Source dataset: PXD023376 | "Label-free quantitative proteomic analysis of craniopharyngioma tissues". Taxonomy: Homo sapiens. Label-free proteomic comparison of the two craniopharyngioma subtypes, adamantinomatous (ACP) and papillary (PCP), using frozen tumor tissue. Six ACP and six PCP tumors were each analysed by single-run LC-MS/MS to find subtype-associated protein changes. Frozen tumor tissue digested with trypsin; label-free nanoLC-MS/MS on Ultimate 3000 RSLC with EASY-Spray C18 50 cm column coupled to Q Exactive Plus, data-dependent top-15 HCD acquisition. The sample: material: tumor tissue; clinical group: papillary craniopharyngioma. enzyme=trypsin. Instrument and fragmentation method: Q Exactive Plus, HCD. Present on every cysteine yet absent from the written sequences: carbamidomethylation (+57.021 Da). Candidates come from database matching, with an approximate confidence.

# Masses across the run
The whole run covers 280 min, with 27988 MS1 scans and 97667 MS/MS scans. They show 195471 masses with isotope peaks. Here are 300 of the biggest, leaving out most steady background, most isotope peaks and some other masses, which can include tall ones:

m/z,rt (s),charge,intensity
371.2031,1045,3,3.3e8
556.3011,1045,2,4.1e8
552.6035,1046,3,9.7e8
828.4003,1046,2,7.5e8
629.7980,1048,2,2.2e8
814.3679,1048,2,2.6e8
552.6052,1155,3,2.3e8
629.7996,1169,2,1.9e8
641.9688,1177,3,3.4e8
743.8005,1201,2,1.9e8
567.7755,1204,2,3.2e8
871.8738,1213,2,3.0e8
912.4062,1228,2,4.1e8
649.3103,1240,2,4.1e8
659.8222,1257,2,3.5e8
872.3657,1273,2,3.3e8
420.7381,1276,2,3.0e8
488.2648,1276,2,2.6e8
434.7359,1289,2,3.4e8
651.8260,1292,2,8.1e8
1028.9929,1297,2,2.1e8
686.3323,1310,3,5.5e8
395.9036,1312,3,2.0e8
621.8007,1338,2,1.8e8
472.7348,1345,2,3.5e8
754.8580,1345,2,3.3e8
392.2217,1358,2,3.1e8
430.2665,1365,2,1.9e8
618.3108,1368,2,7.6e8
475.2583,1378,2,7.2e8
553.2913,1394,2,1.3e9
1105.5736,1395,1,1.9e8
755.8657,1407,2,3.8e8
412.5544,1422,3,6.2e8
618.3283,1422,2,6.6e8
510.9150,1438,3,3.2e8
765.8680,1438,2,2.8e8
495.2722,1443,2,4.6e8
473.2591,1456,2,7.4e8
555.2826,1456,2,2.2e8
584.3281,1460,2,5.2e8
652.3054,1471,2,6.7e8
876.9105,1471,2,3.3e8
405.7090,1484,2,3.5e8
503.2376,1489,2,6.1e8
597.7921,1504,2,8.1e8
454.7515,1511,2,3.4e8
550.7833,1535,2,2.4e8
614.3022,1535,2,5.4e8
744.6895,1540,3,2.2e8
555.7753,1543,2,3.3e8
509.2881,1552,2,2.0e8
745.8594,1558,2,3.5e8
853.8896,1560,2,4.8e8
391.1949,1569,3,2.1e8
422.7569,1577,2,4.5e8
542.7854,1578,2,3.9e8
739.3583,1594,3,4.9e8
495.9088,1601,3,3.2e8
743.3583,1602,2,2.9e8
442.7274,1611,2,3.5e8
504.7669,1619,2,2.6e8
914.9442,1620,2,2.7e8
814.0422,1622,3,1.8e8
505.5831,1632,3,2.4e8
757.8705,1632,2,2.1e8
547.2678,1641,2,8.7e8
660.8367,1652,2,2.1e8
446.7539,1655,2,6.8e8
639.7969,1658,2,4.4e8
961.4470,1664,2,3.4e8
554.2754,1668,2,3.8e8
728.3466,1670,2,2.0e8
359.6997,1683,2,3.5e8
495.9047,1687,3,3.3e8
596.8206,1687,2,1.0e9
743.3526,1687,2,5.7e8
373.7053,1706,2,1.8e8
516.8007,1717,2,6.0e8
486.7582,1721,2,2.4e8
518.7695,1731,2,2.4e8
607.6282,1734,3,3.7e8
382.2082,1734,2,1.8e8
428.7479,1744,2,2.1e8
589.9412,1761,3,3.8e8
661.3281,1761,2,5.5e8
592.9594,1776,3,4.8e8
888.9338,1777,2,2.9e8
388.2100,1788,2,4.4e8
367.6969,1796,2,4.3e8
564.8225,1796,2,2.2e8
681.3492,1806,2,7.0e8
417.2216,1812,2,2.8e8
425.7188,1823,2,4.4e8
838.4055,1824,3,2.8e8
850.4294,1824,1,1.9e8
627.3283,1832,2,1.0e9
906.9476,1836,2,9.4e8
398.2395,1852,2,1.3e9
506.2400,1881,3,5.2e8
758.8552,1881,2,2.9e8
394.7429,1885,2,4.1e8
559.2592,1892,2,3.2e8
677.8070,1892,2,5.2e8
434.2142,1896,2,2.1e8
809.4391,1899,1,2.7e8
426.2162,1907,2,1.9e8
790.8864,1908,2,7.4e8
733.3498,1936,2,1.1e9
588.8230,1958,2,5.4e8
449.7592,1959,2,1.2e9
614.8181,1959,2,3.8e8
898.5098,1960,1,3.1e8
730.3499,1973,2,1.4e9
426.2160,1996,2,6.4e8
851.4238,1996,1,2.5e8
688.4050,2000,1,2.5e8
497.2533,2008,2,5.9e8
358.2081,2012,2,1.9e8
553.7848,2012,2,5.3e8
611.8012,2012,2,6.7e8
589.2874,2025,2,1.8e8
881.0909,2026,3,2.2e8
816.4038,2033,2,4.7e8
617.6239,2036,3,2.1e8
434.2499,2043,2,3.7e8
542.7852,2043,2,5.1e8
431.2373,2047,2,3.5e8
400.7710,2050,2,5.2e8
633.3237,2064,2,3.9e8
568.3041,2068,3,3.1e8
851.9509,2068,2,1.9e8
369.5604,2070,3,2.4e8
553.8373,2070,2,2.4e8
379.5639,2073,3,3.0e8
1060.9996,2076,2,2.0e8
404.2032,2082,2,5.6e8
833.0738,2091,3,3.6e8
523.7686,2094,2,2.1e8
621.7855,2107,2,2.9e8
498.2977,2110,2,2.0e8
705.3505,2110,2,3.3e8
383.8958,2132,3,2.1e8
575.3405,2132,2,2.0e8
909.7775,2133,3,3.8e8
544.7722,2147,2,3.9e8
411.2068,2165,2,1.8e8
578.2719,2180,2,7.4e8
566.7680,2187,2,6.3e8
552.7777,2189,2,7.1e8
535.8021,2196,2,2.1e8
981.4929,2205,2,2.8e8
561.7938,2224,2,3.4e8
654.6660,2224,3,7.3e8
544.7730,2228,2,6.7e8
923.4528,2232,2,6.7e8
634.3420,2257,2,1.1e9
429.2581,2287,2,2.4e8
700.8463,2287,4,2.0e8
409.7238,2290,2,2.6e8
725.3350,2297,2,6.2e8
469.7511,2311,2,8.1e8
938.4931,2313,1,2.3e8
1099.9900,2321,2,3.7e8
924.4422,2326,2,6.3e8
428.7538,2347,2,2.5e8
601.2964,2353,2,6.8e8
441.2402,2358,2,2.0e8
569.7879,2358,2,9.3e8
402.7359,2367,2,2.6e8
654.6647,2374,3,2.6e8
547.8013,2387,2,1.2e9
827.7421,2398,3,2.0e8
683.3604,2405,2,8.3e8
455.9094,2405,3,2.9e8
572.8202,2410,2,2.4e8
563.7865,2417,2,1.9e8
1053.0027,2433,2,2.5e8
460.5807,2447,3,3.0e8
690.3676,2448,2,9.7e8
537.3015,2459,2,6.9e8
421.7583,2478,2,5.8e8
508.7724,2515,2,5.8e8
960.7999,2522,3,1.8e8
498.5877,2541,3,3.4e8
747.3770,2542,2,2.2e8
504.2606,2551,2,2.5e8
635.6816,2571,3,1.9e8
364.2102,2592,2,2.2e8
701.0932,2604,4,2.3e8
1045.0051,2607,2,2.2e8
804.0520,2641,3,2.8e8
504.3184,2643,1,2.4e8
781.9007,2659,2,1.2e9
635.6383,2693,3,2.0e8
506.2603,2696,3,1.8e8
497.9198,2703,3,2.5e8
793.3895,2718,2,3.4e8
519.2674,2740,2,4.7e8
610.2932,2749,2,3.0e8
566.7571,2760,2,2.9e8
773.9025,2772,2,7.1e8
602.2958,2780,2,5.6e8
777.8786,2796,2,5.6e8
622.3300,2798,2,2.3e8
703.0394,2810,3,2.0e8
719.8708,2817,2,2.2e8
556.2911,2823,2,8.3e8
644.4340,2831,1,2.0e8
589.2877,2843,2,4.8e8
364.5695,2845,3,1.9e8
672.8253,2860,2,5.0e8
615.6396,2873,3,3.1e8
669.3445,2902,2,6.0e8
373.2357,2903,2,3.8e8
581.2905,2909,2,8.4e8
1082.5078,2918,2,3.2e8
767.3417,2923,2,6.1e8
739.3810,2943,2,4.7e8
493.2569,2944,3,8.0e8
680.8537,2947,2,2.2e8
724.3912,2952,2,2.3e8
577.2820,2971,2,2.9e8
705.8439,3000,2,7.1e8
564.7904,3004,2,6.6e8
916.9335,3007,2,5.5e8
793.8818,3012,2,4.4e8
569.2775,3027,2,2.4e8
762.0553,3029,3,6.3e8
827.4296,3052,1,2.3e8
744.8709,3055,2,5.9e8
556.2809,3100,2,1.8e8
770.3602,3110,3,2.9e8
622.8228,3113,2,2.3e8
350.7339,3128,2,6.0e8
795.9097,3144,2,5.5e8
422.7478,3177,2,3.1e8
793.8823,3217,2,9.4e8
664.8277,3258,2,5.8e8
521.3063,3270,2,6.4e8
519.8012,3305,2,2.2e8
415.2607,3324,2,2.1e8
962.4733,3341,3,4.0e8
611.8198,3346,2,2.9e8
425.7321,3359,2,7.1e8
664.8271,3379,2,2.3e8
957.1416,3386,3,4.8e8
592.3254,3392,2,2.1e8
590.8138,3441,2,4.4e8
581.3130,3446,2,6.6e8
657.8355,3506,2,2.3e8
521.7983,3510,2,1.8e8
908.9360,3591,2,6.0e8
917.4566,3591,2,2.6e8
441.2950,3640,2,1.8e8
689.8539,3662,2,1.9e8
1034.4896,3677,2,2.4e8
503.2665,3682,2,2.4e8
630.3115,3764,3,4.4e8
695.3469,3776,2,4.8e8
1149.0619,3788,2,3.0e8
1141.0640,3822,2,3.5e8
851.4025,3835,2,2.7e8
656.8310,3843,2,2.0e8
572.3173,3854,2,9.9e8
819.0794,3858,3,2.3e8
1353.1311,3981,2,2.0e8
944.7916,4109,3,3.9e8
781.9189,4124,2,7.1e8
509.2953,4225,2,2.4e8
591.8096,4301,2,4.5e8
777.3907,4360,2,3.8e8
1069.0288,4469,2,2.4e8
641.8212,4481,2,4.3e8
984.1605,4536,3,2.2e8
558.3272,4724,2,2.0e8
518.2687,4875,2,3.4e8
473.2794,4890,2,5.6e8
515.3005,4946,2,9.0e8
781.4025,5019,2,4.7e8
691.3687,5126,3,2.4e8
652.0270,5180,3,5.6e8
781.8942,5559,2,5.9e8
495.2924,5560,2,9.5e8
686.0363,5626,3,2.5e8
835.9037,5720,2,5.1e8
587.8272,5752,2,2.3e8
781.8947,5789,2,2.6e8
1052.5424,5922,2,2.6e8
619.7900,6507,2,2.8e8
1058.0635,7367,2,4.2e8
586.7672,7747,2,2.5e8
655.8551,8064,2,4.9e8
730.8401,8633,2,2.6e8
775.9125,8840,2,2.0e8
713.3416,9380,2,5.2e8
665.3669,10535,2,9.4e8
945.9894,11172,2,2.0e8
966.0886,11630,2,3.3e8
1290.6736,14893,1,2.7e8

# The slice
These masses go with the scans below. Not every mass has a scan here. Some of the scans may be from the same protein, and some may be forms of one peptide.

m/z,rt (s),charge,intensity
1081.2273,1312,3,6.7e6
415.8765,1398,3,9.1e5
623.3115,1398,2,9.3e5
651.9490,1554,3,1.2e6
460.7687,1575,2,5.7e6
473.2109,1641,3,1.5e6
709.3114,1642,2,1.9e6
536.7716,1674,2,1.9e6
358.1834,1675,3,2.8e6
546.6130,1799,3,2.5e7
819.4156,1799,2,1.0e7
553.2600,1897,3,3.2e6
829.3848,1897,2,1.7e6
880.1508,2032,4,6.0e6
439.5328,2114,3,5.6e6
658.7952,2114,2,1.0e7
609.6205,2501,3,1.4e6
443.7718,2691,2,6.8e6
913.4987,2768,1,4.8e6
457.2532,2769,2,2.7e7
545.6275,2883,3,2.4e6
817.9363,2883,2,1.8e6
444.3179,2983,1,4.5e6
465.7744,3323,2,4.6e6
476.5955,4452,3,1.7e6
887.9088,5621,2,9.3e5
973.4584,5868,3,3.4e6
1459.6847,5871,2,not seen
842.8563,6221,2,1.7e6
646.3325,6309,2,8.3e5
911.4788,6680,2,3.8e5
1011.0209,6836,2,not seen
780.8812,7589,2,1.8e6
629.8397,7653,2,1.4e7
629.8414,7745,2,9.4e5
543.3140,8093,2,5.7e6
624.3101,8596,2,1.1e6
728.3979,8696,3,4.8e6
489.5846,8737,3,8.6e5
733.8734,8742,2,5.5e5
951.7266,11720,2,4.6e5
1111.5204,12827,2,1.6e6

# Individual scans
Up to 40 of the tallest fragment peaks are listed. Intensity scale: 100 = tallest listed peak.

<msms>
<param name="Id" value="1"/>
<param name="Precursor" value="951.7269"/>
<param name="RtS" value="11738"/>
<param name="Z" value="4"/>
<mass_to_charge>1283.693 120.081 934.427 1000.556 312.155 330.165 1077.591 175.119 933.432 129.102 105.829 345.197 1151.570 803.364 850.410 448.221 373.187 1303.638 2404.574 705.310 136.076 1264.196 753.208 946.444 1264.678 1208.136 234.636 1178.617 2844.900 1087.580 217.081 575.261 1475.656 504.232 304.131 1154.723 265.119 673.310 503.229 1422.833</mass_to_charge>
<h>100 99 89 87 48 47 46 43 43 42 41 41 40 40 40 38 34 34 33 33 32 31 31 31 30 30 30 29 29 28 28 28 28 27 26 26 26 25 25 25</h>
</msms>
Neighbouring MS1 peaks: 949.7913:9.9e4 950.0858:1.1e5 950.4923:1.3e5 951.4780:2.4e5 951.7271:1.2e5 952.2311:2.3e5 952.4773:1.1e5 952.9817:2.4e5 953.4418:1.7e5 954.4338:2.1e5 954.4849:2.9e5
Annotated peaks: nothing assigned
Assignment: no confident match

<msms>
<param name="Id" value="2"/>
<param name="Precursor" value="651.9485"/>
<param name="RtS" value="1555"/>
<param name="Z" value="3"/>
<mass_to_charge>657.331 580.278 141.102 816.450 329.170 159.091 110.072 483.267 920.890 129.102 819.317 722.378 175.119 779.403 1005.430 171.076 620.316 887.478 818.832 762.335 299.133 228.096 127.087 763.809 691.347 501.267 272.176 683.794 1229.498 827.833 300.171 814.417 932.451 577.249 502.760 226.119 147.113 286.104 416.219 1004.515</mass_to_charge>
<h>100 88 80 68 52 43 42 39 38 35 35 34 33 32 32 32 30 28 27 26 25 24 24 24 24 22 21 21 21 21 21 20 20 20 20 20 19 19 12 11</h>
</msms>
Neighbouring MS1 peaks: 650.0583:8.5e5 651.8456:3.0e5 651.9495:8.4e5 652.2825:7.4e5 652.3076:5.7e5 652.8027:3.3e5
Annotated peaks: [(175.119, "y1 +R"), (577.249, "y4 +QNC"), (762.335, "y6 +GQ"), (1005.430, "y8 +GW"), (683.794, "y11++ +HSH"), (763.809, "y12++ +C"), (827.833, "y13++ +Q"), (300.171, "b2 +IW"), (818.832, "y13-H2O++"), (272.176, "a2"), (110.072, "Imm-H"), (159.091, "Imm-W")]
Assignment: IWQCHSHGWGQQNCR
How sure: 99%

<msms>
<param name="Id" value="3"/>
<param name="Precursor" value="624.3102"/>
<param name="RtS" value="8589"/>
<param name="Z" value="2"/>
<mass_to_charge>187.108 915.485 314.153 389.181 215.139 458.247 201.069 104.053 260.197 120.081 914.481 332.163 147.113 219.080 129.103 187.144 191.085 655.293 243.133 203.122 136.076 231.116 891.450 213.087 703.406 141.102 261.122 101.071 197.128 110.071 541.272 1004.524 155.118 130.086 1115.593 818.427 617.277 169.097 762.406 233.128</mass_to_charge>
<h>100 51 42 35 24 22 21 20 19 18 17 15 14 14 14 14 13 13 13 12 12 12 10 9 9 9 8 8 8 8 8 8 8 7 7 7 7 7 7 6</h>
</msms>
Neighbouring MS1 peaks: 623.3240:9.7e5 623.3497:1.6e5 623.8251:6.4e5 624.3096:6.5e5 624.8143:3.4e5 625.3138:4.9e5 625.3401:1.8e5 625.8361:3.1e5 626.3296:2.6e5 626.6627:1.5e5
Annotated peaks: [(147.113, "y1 +K"), (260.197, "y2 +L"), (914.481, "y8"), (187.108, "b2 +VS"), (129.103, "y1-H2O"), (130.086, "y1-NH3"), (169.097, "b2-H2O"), (655.293, "int PDVDLN[Deamidated]"), (104.053, "Imm-M")]
Assignment: VSM[Oxidation]PDVDLN[Deamidated]LK
How sure: 60%

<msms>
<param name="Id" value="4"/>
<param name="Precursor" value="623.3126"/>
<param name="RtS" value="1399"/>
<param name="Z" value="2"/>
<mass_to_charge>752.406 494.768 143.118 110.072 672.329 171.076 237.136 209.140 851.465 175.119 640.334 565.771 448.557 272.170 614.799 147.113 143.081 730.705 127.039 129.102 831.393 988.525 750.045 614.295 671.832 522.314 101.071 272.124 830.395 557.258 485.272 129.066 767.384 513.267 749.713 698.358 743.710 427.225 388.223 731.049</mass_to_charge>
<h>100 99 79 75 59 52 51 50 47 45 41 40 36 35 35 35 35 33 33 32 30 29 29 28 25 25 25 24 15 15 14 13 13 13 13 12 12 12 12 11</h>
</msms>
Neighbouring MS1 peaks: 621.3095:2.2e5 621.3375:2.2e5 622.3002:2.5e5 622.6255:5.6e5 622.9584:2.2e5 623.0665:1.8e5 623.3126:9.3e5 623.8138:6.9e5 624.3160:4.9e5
Annotated peaks: [(175.119, "y1 +R"), (272.170, "y2 +P"), (522.314, "y4 +HI"), (752.406, "y6 +TE"), (851.465, "y7 +V"), (988.525, "y8 +H"), (494.768, "y8++"), (614.295, "precursor-H2O++"), (614.799, "precursor-NH3++"), (110.072, "Imm-H")]
Assignment: CPHVTEHIPR
How sure: 99%

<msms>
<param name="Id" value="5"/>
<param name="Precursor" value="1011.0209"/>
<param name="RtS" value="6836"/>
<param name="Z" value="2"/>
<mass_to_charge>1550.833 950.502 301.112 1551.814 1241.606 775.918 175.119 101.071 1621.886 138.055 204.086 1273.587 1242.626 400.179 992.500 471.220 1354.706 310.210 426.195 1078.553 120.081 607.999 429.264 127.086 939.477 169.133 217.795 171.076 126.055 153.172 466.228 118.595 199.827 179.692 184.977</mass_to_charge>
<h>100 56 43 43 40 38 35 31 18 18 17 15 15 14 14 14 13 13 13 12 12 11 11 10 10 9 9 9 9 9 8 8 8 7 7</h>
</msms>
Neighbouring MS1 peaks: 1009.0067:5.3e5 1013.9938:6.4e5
Annotated peaks: [(175.119, "y1 +R"), (950.502, "y8"), (1078.553, "y9 +Q"), (1241.606, "y10 +Y"), (1354.706, "y11 +L"), (1550.833, "y13 +PV"), (775.918, "y13++"), (1621.886, "y14 +A"), (301.112, "b3 +GDQ"), (400.179, "b4 +V"), (471.220, "b5 +A"), (310.210, "int PVL"), (101.071, "Imm-Q")]
Assignment: GDQVAPVLYQPHLEALDR
How sure: 90%

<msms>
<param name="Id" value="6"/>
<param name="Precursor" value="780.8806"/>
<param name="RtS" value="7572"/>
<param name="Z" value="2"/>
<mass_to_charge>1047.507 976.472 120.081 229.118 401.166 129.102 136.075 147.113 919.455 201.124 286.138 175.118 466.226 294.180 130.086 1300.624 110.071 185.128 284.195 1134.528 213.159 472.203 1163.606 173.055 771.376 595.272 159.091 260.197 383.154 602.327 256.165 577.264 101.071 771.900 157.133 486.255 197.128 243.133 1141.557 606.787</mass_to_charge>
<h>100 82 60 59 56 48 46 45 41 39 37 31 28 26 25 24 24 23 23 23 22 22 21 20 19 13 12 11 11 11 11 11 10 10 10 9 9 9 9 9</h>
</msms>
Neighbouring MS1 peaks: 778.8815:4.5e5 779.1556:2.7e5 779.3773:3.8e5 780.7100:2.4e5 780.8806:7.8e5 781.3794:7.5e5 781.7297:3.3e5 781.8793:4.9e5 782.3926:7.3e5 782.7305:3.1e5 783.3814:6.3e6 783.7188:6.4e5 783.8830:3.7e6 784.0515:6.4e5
Annotated peaks: [(147.113, "y1 +K"), (294.180, "y2 +F"), (466.226, "y4 +GD"), (595.272, "y5 +E"), (919.455, "y8 +PNL"), (976.472, "y9 +G"), (1047.507, "y10 +A"), (173.055, "b2 +GD"), (286.138, "b3 +L"), (401.166, "b4 +D"), (129.102, "y1-H2O"), (130.086, "y1-NH3"), (577.264, "y5-H2O"), (383.154, "b4-H2O"), (1134.528, "b12-H2O"), (157.133, "int IA-CO"), (185.128, "int IA"), (201.124, "int DL-CO"), (229.118, "int DL"), (243.133, "int LE"), (120.081, "Imm-F")]
Assignment: GDLDIAGPNLEGDFK
How sure: 99%

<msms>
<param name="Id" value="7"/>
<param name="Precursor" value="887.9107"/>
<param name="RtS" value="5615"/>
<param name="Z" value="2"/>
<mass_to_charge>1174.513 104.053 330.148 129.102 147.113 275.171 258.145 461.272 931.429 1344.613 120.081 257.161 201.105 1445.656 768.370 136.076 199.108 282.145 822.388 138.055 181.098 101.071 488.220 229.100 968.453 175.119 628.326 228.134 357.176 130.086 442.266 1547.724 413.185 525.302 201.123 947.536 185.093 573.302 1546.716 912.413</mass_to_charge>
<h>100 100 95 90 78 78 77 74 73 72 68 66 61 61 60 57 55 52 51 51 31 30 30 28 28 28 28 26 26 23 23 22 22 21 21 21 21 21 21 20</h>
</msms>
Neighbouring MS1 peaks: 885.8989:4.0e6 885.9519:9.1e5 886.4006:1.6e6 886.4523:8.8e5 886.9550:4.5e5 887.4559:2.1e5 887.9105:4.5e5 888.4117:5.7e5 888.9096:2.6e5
Annotated peaks: [(147.113, "y1 +K"), (275.171, "y2 +Q"), (461.272, "y4 +SV"), (768.370, "y6 +CF"), (931.429, "y7 +Y"), (1174.513, "y9 +NE"), (1344.613, "y11 +GI"), (1445.656, "y12 +T"), (1546.716, "y13 +T"), (822.388, "y14++ +P"), (229.100, "b2 +MP"), (330.148, "b3 +T"), (488.220, "b5 +TG"), (129.102, "y1-H2O"), (130.086, "y1-NH3"), (257.161, "y2-H2O"), (258.145, "y2-NH3"), (413.185, "b4-H2O"), (201.105, "a2"), (181.098, "int PT-H2O"), (199.108, "int PT"), (228.134, "int IN"), (357.176, "int INE"), (101.071, "Imm-Q"), (104.053, "Imm-M"), (120.081, "Imm-F"), (136.076, "Imm-Y"), (1547.724, "y13 isotope")]
Assignment: MPTTGINEYCFSVQK
How sure: 99%

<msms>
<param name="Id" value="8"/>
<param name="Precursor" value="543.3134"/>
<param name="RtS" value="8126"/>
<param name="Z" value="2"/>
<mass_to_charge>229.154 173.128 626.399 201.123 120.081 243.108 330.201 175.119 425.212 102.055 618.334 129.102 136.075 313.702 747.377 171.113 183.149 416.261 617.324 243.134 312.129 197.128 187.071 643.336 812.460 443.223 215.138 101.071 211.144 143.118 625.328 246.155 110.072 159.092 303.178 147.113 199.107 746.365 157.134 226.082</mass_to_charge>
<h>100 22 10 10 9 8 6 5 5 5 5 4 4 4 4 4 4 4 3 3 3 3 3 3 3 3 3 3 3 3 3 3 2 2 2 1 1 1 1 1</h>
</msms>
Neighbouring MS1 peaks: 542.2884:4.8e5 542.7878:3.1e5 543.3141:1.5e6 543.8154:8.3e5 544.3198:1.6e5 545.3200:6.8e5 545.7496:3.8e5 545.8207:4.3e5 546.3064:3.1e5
Annotated peaks: [(175.119, "y1 +R"), (303.178, "y2 +Q"), (443.223, "b5"), (425.212, "b5-H2O"), (101.071, "Imm-Q"), (102.055, "Imm-E")]
Assignment: KEGGALRAQR
How sure: 80%

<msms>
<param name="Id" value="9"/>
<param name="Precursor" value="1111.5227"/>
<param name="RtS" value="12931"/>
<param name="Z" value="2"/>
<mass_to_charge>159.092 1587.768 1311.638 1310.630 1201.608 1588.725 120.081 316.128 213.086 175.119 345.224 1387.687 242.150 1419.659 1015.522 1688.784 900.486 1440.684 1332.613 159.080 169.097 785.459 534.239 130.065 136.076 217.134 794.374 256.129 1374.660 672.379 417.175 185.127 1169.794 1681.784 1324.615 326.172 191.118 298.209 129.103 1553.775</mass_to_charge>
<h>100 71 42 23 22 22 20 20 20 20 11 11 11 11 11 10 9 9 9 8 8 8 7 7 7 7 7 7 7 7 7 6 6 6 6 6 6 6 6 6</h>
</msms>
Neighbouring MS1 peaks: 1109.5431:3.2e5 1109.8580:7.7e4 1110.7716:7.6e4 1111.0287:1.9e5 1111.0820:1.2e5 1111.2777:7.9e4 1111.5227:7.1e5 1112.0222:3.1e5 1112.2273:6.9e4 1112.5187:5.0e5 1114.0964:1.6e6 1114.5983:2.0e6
Annotated peaks: [(175.119, "y1 +R"), (345.224, "y3 +GL"), (672.379, "y6 +NNV"), (785.459, "y7 +I"), (900.486, "y8 +D"), (1015.522, "y9 +D"), (1201.608, "y10 +W"), (1332.613, "y11 +M"), (1419.659, "y12 +S"), (1587.768, "y14 +PA"), (794.374, "y14++"), (1688.784, "y15 +T"), (534.239, "b4"), (191.118, "a2"), (169.097, "int PA"), (256.129, "int PAS"), (316.128, "int WE"), (417.175, "int WET"), (120.081, "Imm-F"), (159.092, "Imm-W")]
Assignment: AFWETPASMWDDINNVGLR
How sure: 99%

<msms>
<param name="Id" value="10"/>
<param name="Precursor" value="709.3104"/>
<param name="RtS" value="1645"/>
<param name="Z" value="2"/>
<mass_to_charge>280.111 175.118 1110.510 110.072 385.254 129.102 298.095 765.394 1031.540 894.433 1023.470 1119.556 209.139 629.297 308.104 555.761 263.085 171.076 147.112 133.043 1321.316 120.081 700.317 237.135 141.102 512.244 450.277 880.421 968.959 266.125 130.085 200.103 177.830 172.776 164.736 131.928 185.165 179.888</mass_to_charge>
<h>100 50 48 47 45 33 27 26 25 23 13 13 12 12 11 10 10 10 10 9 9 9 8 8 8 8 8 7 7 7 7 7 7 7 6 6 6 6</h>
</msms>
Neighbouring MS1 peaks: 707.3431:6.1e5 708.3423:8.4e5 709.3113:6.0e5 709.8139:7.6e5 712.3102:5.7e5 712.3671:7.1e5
Annotated peaks: [(175.118, "y1 +R"), (385.254, "y3 +PL"), (765.394, "y6 +NHE"), (894.433, "y7 +E"), (1023.470, "y8 +E"), (512.244, "y8++"), (1110.510, "y9 +S"), (555.761, "y9++"), (629.297, "y10++ +F"), (308.104, "b2 +CF"), (133.043, "a1"), (280.111, "a2"), (110.072, "Imm-H"), (120.081, "Imm-F")]
Assignment: CFSEENHEPLR
How sure: 99%

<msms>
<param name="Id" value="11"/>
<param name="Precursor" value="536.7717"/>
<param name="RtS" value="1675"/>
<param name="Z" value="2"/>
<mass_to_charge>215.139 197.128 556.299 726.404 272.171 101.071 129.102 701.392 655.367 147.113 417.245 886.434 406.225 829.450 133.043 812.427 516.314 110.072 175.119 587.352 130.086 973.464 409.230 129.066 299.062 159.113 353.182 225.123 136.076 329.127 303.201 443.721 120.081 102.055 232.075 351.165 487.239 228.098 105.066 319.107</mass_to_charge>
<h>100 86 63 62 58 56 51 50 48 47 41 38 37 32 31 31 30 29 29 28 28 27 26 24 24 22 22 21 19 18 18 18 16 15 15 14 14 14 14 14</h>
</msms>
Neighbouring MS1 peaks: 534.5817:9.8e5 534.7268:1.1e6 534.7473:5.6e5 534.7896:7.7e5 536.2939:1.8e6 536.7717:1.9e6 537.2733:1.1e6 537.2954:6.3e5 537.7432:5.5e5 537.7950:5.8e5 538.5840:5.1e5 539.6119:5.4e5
Annotated peaks: [(175.119, "y1 +R"), (272.171, "y2 +P"), (409.230, "y3 +H"), (556.299, "y4 +F"), (655.367, "y5 +V"), (726.404, "y6 +A"), (886.434, "y7 +C"), (443.721, "y7++"), (973.464, "y8 +S"), (487.239, "y8++"), (329.127, "b3-H2O"), (159.113, "a2"), (319.107, "int SCA"), (110.072, "Imm-H"), (120.081, "Imm-F"), (133.043, "Imm-C(cam)")]
Assignment: VSCAVFHPR
How sure: 99%

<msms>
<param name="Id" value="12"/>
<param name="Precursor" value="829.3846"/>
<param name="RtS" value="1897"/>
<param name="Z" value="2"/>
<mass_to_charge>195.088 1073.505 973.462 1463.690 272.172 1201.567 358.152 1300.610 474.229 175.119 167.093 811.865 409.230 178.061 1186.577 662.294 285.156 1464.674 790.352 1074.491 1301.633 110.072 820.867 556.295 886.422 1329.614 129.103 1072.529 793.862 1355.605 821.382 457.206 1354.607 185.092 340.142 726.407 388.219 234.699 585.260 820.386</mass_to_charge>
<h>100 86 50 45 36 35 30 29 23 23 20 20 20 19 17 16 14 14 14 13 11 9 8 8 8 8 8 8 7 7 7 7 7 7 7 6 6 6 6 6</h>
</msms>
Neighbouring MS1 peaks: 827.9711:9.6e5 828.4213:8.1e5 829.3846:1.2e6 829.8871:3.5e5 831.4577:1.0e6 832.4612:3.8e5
Compared with scan 11, this peptide measures about 585.23 Da heavier. Recurring here: that scan's y1, y2, y3, y4, y6, y7 and y8.
Annotated peaks: [(175.119, "y1 +R"), (272.172, "y2 +P"), (409.230, "y3 +H"), (556.295, "y4 +F"), (726.407, "y6 +AV"), (886.422, "y7 +C"), (973.462, "y8 +S"), (1072.529, "y9 +V"), (1186.577, "y10 +N"), (1300.610, "y11 +N"), (1463.690, "y12 +Y"), (195.088, "b2 +GH"), (358.152, "b3 +Y"), (340.142, "b3-H2O"), (167.093, "a2"), (820.386, "precursor-H2O++"), (820.867, "precursor-NH3++"), (110.072, "Imm-H")]
Assignment: GHYNNVSCAVFHPR
How sure: 99%

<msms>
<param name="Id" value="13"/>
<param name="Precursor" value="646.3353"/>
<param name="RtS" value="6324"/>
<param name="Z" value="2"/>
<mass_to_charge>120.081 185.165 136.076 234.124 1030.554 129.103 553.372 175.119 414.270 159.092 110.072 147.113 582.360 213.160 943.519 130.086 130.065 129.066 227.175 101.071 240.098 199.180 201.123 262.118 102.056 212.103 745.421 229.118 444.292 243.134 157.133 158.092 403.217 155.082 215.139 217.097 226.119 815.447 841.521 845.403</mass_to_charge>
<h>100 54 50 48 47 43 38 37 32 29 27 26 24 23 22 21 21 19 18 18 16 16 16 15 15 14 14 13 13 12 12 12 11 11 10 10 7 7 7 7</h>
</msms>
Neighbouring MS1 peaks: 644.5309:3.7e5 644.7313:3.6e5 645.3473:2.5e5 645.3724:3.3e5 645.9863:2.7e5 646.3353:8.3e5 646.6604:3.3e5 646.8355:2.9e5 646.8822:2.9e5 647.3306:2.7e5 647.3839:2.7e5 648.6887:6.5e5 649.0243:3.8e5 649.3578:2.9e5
Annotated peaks: [(175.119, "y1 +R"), (444.292, "y4 +GLV"), (943.519, "y9"), (1030.554, "y10 +S"), (262.118, "b2 +NF"), (158.092, "y1-NH3"), (234.124, "a2"), (102.056, "Imm-E"), (120.081, "Imm-F")]
Assignment: NFSGAELEGLVR
How sure: 90%

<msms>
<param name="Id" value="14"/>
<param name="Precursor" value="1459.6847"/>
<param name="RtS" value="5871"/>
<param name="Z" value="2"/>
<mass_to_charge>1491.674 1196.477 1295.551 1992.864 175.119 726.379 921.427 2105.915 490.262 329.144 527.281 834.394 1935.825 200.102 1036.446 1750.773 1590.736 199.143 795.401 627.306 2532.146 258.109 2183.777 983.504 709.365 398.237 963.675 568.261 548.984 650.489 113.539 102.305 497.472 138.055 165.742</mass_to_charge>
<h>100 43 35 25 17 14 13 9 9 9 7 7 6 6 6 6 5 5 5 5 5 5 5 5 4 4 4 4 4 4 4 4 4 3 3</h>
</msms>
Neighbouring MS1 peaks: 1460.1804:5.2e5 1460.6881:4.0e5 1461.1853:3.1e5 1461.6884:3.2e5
Annotated peaks: [(175.119, "y1 +R"), (490.262, "y4 +SEV"), (834.394, "y7 +SQE"), (921.427, "y8 +S"), (1036.446, "y9 +D"), (1196.477, "y10 +C"), (1295.551, "y11 +V"), (1491.674, "y13 +PV"), (1590.736, "y14 +V"), (1750.773, "y15 +C"), (1935.825, "y17 +GQ"), (1992.864, "y18 +G"), (199.143, "b2 +VV"), (398.237, "b4 +AQ"), (527.281, "b5 +E"), (726.379, "b7 +AQ"), (983.504, "b10 +SLG"), (795.401, "b8-H2O"), (200.102, "int AQ"), (258.109, "int QE"), (329.144, "int AQE")]
Assignment: VVAQEAQSLGGQCVPVVCDSSQESEVR
How sure: 99%

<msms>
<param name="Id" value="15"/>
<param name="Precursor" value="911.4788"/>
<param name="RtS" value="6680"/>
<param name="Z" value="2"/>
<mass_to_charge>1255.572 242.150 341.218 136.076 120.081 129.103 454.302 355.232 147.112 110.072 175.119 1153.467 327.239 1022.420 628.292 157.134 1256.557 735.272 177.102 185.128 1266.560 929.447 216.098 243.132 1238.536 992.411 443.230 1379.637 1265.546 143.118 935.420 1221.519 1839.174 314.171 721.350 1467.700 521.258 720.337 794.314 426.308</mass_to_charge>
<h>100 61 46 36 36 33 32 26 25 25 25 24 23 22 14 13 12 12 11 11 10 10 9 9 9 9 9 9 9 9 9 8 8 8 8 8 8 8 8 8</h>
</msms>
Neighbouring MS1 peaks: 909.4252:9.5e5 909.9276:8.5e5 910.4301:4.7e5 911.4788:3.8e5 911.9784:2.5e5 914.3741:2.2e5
Annotated peaks: [(147.112, "y1 +K"), (929.447, "y8"), (1255.572, "y11 +PND"), (628.292, "y11++"), (185.128, "b2 +LA"), (242.150, "b3 +G"), (355.232, "b4 +I"), (454.302, "b5 +V"), (129.103, "y1-H2O"), (1238.536, "y11-NH3"), (157.134, "a2"), (327.239, "a4"), (426.308, "a5"), (341.218, "int AGIV"), (110.072, "Imm-H")]
Assignment: LAGIVIPNDGLCHLDSK
How sure: 90%

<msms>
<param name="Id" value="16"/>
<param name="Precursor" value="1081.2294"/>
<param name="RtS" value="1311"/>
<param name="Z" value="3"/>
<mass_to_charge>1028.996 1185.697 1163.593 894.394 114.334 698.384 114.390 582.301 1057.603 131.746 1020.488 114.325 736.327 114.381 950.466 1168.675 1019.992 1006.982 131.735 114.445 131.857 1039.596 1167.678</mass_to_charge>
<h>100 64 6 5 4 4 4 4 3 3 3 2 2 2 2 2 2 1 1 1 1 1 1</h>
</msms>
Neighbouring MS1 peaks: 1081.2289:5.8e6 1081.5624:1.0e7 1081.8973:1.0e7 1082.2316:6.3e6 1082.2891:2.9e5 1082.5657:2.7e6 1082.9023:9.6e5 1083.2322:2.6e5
Annotated peaks: nothing assigned
Assignment: no peptide assigned

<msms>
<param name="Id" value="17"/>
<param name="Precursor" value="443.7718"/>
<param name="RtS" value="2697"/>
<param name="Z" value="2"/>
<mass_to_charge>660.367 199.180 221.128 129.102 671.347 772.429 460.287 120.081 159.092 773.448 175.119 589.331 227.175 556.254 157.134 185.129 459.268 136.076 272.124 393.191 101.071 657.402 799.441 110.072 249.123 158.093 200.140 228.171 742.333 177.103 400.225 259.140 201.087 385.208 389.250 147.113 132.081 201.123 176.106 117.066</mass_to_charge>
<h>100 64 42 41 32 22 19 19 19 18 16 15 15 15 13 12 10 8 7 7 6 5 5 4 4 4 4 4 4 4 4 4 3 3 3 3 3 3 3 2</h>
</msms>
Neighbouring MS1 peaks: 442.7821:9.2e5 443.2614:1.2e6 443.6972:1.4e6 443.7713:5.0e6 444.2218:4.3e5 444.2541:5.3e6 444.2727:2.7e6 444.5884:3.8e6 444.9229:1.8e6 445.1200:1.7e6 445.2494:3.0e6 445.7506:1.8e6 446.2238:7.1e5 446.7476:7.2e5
Annotated peaks: [(175.119, "y1 +R"), (389.250, "y3 +LT"), (460.287, "y4 +A"), (589.331, "y5 +E"), (660.367, "y6 +A"), (773.448, "y7 +I"), (227.175, "b2 +II"), (158.093, "y1-NH3"), (259.140, "y2-NH3"), (199.180, "a2"), (157.134, "int IA-CO"), (185.129, "int IA"), (201.087, "int AE"), (272.124, "int AEA"), (385.208, "int IAEA")]
Assignment: IIAEALTR
How sure: 99%

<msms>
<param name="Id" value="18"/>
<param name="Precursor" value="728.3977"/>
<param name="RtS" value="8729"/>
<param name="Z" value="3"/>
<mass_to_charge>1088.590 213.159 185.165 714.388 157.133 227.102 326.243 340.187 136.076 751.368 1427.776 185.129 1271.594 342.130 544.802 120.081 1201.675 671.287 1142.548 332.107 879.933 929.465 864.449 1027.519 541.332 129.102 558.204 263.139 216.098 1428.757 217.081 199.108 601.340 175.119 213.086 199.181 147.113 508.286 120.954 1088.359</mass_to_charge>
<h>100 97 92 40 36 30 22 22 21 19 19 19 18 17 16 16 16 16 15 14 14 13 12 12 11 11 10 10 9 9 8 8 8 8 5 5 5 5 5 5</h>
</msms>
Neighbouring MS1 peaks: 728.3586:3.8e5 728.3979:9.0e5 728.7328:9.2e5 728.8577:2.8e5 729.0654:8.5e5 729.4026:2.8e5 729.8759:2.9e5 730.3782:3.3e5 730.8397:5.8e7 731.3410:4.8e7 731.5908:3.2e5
Annotated peaks: [(147.113, "y1 +K"), (541.332, "y5"), (1088.590, "y9"), (544.802, "y9++"), (1201.675, "y10 +L"), (601.340, "y10++"), (1427.776, "y12 +PE"), (714.388, "y12++"), (879.933, "y15++ +SED"), (929.465, "y16++ +V"), (213.159, "b2 +VL"), (326.243, "b3 +I"), (129.102, "y1-H2O"), (185.165, "a2"), (199.108, "int PE-CO"), (213.086, "int DP"), (217.081, "int SE"), (227.102, "int PE"), (332.107, "int SED"), (340.187, "int PEL"), (342.130, "int EDP"), (136.076, "Imm-Y")]
Assignment: VLIVSEDPELPYMRPPLSK
How sure: 90%

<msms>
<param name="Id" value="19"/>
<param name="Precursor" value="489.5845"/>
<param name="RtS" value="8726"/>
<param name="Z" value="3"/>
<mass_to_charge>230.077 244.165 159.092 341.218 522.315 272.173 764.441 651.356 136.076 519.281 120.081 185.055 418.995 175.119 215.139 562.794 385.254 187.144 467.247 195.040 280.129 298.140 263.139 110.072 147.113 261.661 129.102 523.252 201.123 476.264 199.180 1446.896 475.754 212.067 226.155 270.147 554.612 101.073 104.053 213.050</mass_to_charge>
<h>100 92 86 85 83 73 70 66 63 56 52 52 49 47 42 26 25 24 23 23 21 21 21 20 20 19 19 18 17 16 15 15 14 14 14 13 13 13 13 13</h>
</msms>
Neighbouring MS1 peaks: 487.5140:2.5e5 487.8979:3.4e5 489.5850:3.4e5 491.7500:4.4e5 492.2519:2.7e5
Annotated peaks: [(175.119, "y1 +R"), (272.173, "y2 +P"), (385.254, "y3 +L"), (522.315, "y4 +H"), (261.661, "y4++"), (651.356, "y5 +E"), (764.441, "y6 +L"), (519.281, "y8++ +SW"), (562.794, "y9++ +S"), (230.077, "b2 +DN"), (467.247, "y7-NH3++"), (212.067, "b2-H2O"), (213.050, "b2-NH3"), (201.123, "int LS"), (110.072, "Imm-H"), (159.092, "Imm-W")]
Assignment: DNLSSWLEHLPR
How sure: 99%

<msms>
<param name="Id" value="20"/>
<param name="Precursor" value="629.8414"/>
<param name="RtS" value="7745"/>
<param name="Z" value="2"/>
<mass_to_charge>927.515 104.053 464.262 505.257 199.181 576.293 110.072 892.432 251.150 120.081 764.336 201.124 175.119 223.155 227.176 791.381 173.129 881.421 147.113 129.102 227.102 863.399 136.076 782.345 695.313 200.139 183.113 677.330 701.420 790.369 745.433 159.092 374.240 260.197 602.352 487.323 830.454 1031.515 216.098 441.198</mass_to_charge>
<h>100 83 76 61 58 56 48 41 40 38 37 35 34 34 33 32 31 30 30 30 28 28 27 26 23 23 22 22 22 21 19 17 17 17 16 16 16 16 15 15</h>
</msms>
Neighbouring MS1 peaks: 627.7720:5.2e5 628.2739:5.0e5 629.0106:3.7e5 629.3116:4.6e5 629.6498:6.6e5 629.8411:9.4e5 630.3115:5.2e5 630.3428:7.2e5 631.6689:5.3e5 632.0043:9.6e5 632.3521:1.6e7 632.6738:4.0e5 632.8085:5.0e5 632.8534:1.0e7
Annotated peaks: [(147.113, "y1 +K"), (260.197, "y2 +L"), (374.240, "y3 +N"), (487.323, "y4 +L"), (602.352, "y5 +D"), (701.420, "y6 +V"), (927.515, "y8 +PE"), (464.262, "y8++"), (201.124, "b2 +IS"), (129.102, "y1-H2O"), (183.113, "b2-H2O"), (173.129, "a2"), (441.198, "int PEVD"), (104.053, "Imm-M")]
Assignment: ISMPEVDLNLK
How sure: 95%

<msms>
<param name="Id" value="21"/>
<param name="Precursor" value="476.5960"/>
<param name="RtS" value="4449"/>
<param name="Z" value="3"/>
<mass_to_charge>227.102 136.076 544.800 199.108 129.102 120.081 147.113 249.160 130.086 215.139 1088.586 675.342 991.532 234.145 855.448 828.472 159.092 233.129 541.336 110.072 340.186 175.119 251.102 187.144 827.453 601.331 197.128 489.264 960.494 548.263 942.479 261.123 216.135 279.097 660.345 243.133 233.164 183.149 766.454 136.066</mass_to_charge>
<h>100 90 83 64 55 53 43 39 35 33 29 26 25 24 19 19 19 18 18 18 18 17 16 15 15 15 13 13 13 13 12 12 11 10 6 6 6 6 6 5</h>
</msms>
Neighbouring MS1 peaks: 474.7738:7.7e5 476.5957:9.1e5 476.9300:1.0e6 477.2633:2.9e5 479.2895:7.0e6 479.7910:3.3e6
Against scan 18, the neutral mass is about 755.41 Da lighter. Recurring here: scan 18's y1, y5, y9, y9++ and y10++.
Annotated peaks: [(147.113, "y1 +K"), (234.145, "y2 +S"), (541.336, "y5 +PPL"), (828.472, "y7 +MR"), (991.532, "y8 +Y"), (1088.586, "y9 +P"), (544.800, "y9++"), (601.331, "y10++ +L"), (227.102, "b2 +PE"), (340.186, "b3 +L"), (129.102, "y1-H2O"), (130.086, "y1-NH3"), (216.135, "y2-H2O"), (199.108, "a2"), (215.139, "int EL-CO"), (233.129, "int PY-CO"), (243.133, "int EL"), (261.123, "int PY"), (548.263, "int PYMR"), (136.076, "Imm-Y")]
Assignment: PELPYMRPPLSK
How sure: 99%

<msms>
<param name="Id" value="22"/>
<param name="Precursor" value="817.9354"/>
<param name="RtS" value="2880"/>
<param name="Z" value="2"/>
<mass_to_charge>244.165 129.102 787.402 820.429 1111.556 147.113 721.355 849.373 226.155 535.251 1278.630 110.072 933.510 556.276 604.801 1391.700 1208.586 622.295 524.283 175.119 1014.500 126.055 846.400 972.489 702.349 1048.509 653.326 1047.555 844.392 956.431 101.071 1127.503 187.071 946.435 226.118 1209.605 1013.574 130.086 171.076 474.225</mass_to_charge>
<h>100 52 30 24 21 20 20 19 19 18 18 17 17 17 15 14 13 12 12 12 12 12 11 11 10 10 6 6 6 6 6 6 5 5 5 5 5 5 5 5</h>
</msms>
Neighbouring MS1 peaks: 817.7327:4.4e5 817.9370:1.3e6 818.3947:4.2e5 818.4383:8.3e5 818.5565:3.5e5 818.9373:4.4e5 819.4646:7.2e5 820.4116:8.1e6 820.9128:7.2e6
Annotated peaks: [(147.113, "y1 +K"), (244.165, "y2 +P"), (702.349, "y6"), (1013.574, "y9 +VVI"), (622.295, "b5"), (721.355, "b6 +V"), (820.429, "b7 +V"), (933.510, "b8 +I"), (1047.555, "b9 +N"), (524.283, "b9++"), (1278.630, "b11 +CA"), (1391.700, "b12 +I"), (129.102, "y1-H2O"), (130.086, "y1-NH3"), (226.155, "y2-H2O"), (101.071, "Imm-Q"), (110.072, "Imm-H")]
Assignment: IQDHQVVINCAIPK
How sure: 99%

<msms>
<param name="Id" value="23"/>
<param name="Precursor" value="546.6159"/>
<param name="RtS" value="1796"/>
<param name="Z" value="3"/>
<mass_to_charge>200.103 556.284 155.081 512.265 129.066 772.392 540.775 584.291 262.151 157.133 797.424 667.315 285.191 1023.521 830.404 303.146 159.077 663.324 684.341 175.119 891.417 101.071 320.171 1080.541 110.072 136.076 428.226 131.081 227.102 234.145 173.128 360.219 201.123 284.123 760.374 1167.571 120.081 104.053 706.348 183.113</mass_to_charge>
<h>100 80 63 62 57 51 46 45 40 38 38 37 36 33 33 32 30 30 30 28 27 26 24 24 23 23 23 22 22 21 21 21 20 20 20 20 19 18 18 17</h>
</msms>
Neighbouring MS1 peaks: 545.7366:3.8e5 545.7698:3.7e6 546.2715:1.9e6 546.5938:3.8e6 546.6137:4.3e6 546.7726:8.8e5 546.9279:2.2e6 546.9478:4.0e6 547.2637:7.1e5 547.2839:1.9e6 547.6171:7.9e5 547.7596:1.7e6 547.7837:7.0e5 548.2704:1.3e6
Annotated peaks: [(234.145, "y2 +SK"), (428.226, "y4 +GH"), (556.284, "y6 +GA"), (684.341, "y7 +Q"), (797.424, "y8 +L"), (1023.521, "y10 +PE"), (512.265, "y10++"), (1080.541, "y11 +G"), (540.775, "y11++"), (1167.571, "y12 +S"), (584.291, "y12++"), (663.324, "y14++ +SA"), (129.066, "b2 +AG"), (200.103, "b3 +A"), (667.315, "y7-NH3"), (101.071, "a2"), (131.081, "int SA-CO"), (155.081, "int GP"), (159.077, "int SA"), (173.128, "int IS-CO"), (183.113, "int IS-H2O"), (201.123, "int IS"), (227.102, "int PE"), (284.123, "int GPE"), (110.072, "Imm-H")]
Assignment: AGAISASGPELQGAGHSK
How sure: 90%

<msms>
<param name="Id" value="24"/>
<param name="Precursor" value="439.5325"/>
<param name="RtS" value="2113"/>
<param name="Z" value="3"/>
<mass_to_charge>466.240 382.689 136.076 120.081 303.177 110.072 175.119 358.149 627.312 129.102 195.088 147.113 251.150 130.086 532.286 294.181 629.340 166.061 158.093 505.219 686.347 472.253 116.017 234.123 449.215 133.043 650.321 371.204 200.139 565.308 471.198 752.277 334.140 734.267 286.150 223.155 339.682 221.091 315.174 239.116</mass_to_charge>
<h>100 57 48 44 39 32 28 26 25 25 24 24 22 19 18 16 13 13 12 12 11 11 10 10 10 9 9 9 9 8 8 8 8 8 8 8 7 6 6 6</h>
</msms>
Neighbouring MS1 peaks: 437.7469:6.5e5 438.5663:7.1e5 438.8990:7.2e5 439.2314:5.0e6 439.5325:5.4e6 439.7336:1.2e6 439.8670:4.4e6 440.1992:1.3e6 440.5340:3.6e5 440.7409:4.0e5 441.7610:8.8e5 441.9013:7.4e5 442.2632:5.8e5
Annotated peaks: [(175.119, "y1 +R"), (303.177, "y3 +GA"), (466.240, "y4 +Y"), (565.308, "y5 +V"), (195.088, "b2 +GH"), (358.149, "b3 +Y"), (505.219, "b4 +F"), (752.277, "b6 +CS"), (158.093, "y1-NH3"), (286.150, "y3-NH3"), (449.215, "y4-NH3"), (734.267, "b6-H2O"), (221.091, "int YG"), (110.072, "Imm-H"), (120.081, "Imm-F"), (133.043, "Imm-C(cam)"), (136.076, "Imm-Y")]
Assignment: GHYFCSVYGAR
How sure: 99%
Further peaks fit a co-eluting peptide: RVDTVDPPYPR, charge 3, m/z 438.90; its peaks: b3 371.204, b4 472.253, y4 532.286, y5 629.340, b6 686.347

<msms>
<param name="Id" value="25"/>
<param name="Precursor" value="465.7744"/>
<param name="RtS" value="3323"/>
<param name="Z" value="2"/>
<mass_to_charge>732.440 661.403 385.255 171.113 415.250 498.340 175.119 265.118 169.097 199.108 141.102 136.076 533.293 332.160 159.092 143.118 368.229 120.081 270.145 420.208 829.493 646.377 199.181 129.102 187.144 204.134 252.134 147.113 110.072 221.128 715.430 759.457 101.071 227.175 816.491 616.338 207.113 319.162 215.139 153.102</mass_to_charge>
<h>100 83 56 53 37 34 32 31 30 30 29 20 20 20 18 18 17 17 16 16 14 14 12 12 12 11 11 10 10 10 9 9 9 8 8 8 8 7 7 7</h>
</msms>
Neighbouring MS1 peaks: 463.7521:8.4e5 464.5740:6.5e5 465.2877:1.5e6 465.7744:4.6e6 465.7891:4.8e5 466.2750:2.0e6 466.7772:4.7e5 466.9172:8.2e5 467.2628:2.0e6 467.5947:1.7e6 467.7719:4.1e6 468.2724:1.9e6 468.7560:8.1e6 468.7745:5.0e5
Annotated peaks: [(175.119, "y1 +R"), (385.255, "y3 +PI"), (498.340, "y4 +I"), (661.403, "y5 +Y"), (732.440, "y6 +A"), (829.493, "y7 +P"), (415.250, "y7++"), (199.108, "b2 +TP"), (270.145, "b3 +A"), (368.229, "y3-NH3"), (252.134, "b3-H2O"), (171.113, "a2"), (141.102, "int PA-CO"), (169.097, "int PA"), (332.160, "int PAY"), (136.076, "Imm-Y")]
Assignment: TPAYIPIR
How sure: 99%

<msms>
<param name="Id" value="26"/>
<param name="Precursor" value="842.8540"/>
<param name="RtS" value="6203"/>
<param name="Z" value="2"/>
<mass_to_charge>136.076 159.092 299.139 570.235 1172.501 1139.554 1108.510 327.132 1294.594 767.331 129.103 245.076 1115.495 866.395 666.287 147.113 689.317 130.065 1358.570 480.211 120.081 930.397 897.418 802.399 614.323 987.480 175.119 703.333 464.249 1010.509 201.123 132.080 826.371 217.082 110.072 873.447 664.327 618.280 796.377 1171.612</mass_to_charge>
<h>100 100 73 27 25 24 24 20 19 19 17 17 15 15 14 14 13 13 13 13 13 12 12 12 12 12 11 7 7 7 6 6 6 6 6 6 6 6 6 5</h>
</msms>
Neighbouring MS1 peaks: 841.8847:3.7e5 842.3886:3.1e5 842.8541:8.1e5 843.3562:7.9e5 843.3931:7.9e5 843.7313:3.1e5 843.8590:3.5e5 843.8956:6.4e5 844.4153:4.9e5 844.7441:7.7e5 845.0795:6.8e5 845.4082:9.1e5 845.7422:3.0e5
Annotated peaks: [(147.113, "y1 +K"), (480.211, "y4 +DM[Oxidation]A"), (666.287, "y5 +W"), (767.331, "y6 +T"), (930.397, "y7 +Y"), (1115.495, "y9 +GQ"), (1172.501, "y10 +G"), (1358.570, "y11 +W"), (327.132, "b2 +YY"), (570.235, "b4 +WG"), (129.103, "y1-H2O"), (201.123, "y2-NH3"), (703.333, "y6-CH4SO"), (866.395, "y7-CH4SO"), (299.139, "a2"), (136.076, "Imm-Y"), (159.092, "Imm-W")]
Assignment: YYWGGQYTWDM[Oxidation]AK
How sure: 90%

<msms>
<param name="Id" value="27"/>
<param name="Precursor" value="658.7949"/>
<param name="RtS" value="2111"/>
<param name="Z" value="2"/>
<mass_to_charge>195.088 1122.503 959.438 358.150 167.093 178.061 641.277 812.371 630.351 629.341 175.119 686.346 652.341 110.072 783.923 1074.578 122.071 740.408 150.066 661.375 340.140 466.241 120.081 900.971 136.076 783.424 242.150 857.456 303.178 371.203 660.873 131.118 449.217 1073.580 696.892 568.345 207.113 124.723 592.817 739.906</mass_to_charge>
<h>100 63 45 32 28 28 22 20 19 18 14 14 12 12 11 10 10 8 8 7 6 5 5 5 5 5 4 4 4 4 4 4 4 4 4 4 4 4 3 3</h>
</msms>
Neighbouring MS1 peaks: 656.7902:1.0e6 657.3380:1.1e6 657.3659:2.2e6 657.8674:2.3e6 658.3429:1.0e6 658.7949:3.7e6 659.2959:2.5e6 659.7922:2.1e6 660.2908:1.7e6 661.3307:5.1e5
The same neutral mass as scan 24, at another charge and at about the same time. Recurring here: that scan's b2, b3, y1, y3 and y4.
Annotated peaks: [(175.119, "y1 +R"), (303.178, "y3 +GA"), (466.241, "y4 +Y"), (652.341, "y6 +SV"), (812.371, "y7 +C"), (959.438, "y8 +F"), (1122.503, "y9 +Y"), (195.088, "b2 +GH"), (358.150, "b3 +Y"), (449.217, "y4-NH3"), (340.140, "b3-H2O"), (167.093, "a2"), (110.072, "Imm-H"), (120.081, "Imm-F"), (136.076, "Imm-Y")]
Assignment: GHYFCSVYGAR
How sure: 99%

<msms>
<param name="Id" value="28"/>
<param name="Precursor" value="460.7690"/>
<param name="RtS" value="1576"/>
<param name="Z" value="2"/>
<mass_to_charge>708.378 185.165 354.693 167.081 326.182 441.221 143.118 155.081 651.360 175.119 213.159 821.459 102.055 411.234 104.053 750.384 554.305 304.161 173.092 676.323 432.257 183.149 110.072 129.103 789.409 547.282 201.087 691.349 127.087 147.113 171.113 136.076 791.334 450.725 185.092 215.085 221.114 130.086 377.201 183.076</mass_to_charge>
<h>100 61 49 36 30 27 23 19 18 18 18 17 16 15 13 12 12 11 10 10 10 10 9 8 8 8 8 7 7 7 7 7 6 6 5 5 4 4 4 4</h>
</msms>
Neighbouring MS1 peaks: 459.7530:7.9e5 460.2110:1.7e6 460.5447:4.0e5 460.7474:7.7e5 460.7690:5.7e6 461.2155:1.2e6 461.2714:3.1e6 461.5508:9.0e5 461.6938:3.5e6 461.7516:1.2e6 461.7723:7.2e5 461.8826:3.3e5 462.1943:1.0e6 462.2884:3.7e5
Annotated peaks: [(175.119, "y1 +R"), (304.161, "y2 +E"), (441.221, "y3 +H"), (554.305, "y4 +I"), (651.360, "y5 +P"), (326.182, "y5++"), (708.378, "y6 +G"), (354.693, "y6++"), (821.459, "y7 +L"), (411.234, "y7++"), (213.159, "b2 +VL"), (691.349, "y6-NH3"), (185.165, "a2"), (127.087, "int GP-CO"), (143.118, "int LG-CO"), (155.081, "int GP"), (171.113, "int LG"), (102.055, "Imm-E"), (110.072, "Imm-H")]
Assignment: VLGPIHER
How sure: 99%

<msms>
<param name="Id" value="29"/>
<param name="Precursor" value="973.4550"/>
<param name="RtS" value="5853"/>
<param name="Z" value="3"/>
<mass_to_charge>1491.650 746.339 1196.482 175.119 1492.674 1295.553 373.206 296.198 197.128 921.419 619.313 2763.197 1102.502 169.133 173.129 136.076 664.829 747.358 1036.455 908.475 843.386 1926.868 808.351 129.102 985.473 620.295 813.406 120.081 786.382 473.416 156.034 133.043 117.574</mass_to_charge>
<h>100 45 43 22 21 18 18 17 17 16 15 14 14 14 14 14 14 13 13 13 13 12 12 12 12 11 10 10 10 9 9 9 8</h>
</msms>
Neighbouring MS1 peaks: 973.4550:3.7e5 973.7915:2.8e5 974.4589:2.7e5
The same neutral mass as scan 14, at another charge and at about the same time. Recurring here: scan 14's y1, y8, y9, y10, y11 and y13.
Annotated peaks: [(175.119, "y1 +R"), (619.313, "y5"), (747.358, "y6 +Q"), (921.419, "y8 +SS"), (1036.455, "y9 +D"), (1196.482, "y10 +C"), (1295.553, "y11 +V"), (1491.650, "y13 +PV"), (746.339, "y13++"), (813.406, "b8"), (908.475, "b9-H2O"), (169.133, "int VP-CO"), (197.128, "int VP"), (296.198, "int VPV"), (133.043, "Imm-C(cam)")]
Assignment: VVAQEAQSLGGQCVPVVCDSSQESEVR
How sure: 90%

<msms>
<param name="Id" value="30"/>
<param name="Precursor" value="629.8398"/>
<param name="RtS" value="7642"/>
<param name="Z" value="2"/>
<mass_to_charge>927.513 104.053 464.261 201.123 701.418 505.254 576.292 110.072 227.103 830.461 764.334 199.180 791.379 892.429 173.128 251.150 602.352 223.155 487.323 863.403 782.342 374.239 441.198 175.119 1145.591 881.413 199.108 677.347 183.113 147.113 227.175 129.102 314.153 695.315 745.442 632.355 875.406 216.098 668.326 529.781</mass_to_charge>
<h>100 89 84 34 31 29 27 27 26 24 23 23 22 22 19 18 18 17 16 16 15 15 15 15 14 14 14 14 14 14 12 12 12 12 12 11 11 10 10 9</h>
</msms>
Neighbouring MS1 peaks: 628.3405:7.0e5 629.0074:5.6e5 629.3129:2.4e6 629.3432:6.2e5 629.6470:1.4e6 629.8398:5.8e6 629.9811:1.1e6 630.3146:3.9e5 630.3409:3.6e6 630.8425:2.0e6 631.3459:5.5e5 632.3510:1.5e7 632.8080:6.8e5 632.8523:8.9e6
Same precursor as scan 20, but 2 min earlier. The peaks in common include that scan's b2, y1, y3, y4, y5, y6, y8 and y8++.
Annotated peaks: [(147.113, "y1 +K"), (374.239, "y3 +NL"), (487.323, "y4 +L"), (602.352, "y5 +D"), (701.418, "y6 +V"), (830.461, "y7 +E"), (927.513, "y8 +P"), (464.261, "y8++"), (529.781, "y9++ +M"), (1145.591, "y10 +S"), (201.123, "b2 +IS"), (129.102, "y1-H2O"), (183.113, "b2-H2O"), (314.153, "b3-H2O"), (173.128, "a2"), (199.108, "int PE-CO"), (227.103, "int PE"), (441.198, "int PEVD"), (668.326, "int PEVDLN"), (104.053, "Imm-M")]
Assignment: ISMPEVDLNLK
How sure: 95%
Further peaks fit a co-eluting peptide: HIEWESVLTNTAGCLR, charge 3, m/z 629.31; its peaks: y1 175.119, b2 251.150, y4 505.254, y5 576.292, b5 695.315, b6 782.342, y7 791.379, b7 881.413, y8 892.429

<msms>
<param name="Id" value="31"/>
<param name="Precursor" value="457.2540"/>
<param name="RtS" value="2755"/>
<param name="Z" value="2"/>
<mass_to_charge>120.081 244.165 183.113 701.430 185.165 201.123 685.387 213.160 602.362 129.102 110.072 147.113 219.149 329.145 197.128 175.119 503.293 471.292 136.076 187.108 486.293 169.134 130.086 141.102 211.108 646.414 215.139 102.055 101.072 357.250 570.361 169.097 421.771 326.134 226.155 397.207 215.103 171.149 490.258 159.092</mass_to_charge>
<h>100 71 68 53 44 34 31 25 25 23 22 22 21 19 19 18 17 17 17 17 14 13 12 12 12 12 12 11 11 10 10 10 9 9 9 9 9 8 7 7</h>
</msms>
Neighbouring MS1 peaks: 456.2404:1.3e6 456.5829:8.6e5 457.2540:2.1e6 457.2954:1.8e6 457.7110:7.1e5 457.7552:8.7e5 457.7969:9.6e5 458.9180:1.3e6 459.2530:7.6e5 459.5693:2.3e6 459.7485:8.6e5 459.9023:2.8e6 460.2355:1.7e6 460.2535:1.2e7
Annotated peaks: [(147.113, "y1 +K"), (244.165, "y2 +P"), (357.250, "y3 +L"), (471.292, "y4 +N"), (570.361, "y5 +V"), (685.387, "y6 +D"), (129.102, "y1-H2O"), (130.086, "y1-NH3"), (226.155, "y2-H2O"), (211.108, "b2-H2O"), (326.134, "b3-H2O"), (102.055, "a1"), (201.123, "a2"), (329.145, "int DVN")]
Assignment: EVDVNLPK
How sure: 99%

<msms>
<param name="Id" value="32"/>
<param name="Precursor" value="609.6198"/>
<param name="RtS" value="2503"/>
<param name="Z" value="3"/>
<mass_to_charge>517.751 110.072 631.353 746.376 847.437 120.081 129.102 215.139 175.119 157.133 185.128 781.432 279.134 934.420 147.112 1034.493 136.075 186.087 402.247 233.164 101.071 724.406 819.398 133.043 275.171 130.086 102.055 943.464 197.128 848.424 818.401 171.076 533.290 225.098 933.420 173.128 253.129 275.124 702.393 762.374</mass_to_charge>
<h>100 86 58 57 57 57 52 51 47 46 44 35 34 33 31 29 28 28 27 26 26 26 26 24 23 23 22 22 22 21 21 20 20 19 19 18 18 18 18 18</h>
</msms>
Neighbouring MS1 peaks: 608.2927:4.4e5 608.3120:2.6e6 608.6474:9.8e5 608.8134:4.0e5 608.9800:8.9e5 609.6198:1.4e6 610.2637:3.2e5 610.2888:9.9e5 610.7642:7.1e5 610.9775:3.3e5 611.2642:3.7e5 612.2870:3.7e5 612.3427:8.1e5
Annotated peaks: [(175.119, "y1 +R"), (402.247, "y3 +NI"), (631.353, "y5 +TQ"), (746.376, "y6 +D"), (847.437, "y7 +T"), (233.164, "a2"), (101.071, "Imm-Q"), (110.072, "Imm-H"), (120.081, "Imm-F"), (133.043, "Imm-C(cam)"), (136.075, "Imm-Y")]
Assignment: LFSHYTCATDTQNIR
How sure: 90%

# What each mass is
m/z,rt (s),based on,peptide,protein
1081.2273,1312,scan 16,not assigned,-
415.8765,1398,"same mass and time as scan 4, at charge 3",CPHVTEHIPR,LSS
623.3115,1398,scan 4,CPHVTEHIPR,LSS
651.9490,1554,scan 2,IWQCHSHGWGQQNCR,CD163
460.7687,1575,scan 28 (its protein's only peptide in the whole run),VLGPIHER,DPAGT1 (rests on one peptide)
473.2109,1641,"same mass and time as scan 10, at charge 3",CFSEENHEPLR,VPS35
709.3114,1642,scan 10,CFSEENHEPLR,VPS35
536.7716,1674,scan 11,VSCAVFHPR,COPA
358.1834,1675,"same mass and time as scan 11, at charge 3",VSCAVFHPR,COPA
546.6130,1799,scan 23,AGAISASGPELQGAGHSK,AHNAK
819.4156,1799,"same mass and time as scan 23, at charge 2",AGAISASGPELQGAGHSK,AHNAK
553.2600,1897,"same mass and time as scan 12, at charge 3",GHYNNVSCAVFHPR,COPA
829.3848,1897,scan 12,GHYNNVSCAVFHPR,COPA
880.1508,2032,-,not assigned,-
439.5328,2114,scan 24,GHYFCSVYGAR,DHRS1
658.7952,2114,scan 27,GHYFCSVYGAR,DHRS1
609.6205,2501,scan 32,LFSHYTCATDTQNIR,GNA15
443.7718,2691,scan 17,IIAEALTR,NCLN
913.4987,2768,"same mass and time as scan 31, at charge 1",EVDVNLPK,AHNAK
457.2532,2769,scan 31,EVDVNLPK,AHNAK
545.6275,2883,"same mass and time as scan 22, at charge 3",IQDHQVVINCAIPK,ENAH
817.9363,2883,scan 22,IQDHQVVINCAIPK,ENAH
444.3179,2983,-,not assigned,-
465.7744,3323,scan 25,TPAYIPIR,COLGALT1
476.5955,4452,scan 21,PELPYMRPPLSK,AIFM1
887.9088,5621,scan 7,MPTTGINEYCFSVQK,GNA15
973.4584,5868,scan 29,VVAQEAQSLGGQCVPVVCDSSQESEVR,DHRS1
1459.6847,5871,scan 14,VVAQEAQSLGGQCVPVVCDSSQESEVR,DHRS1
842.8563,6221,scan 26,YYWGGQYTWDM[Oxidation]AK,FGB
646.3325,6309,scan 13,NFSGAELEGLVR,NSF
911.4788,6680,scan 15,LAGIVIPNDGLCHLDSK,ITGB6
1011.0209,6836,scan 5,GDQVAPVLYQPHLEALDR,FAM20C
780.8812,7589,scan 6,GDLDIAGPNLEGDFK,AHNAK
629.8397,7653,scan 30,ISMPEVDLNLK,AHNAK
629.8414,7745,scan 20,ISMPEVDLNLK,AHNAK
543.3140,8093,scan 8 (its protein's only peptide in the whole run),KEGGALRAQR (uncertain),"MYL5, if the peptide is right (rests on one peptide)"
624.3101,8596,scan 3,VSM[Oxidation]PDVDLN[Deamidated]LK (uncertain),"AHNAK, if the peptide is right"
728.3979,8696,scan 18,VLIVSEDPELPYMRPPLSK,AIFM1
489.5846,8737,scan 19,DNLSSWLEHLPR,EVPL
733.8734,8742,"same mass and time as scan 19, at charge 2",DNLSSWLEHLPR,EVPL
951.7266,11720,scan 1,not assigned,-
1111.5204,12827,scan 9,AFWETPASMWDDINNVGLR,DHRS1

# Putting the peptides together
- Scans 6, 20, 23, 30 and 31: 4 peptides of Neuroblast differentiation-associated protein AHNAK (AHNAK, Q09666). These scans cover residues 226-243, 768-775, 3431-3445 and 4129-4139 of its 5890 residues. Scan 3 may belong here too.
- Scans 7 and 32: 2 peptides of Guanine nucleotide-binding protein subunit alpha-15 (GNA15, P30679). These scans cover residues 187-201 and 339-353 of its 374 residues.
- Scans 9, 14, 24, 27 and 29: 3 peptides of Dehydrogenase/reductase SDR family member 1 (DHRS1, Q96LJ7). These scans cover residues 46-72 and 107-136 of its 313 residues.
- Scans 11 and 12: 2 peptides of Coatomer subunit alpha (COPA, P53621). These scans cover residues 247-260 of its 1224 residues.
- Scans 18 and 21: 2 peptides of Apoptosis-inducing factor 1, mitochondrial (AIFM1, O95831). These scans cover residues 159-177 of its 613 residues.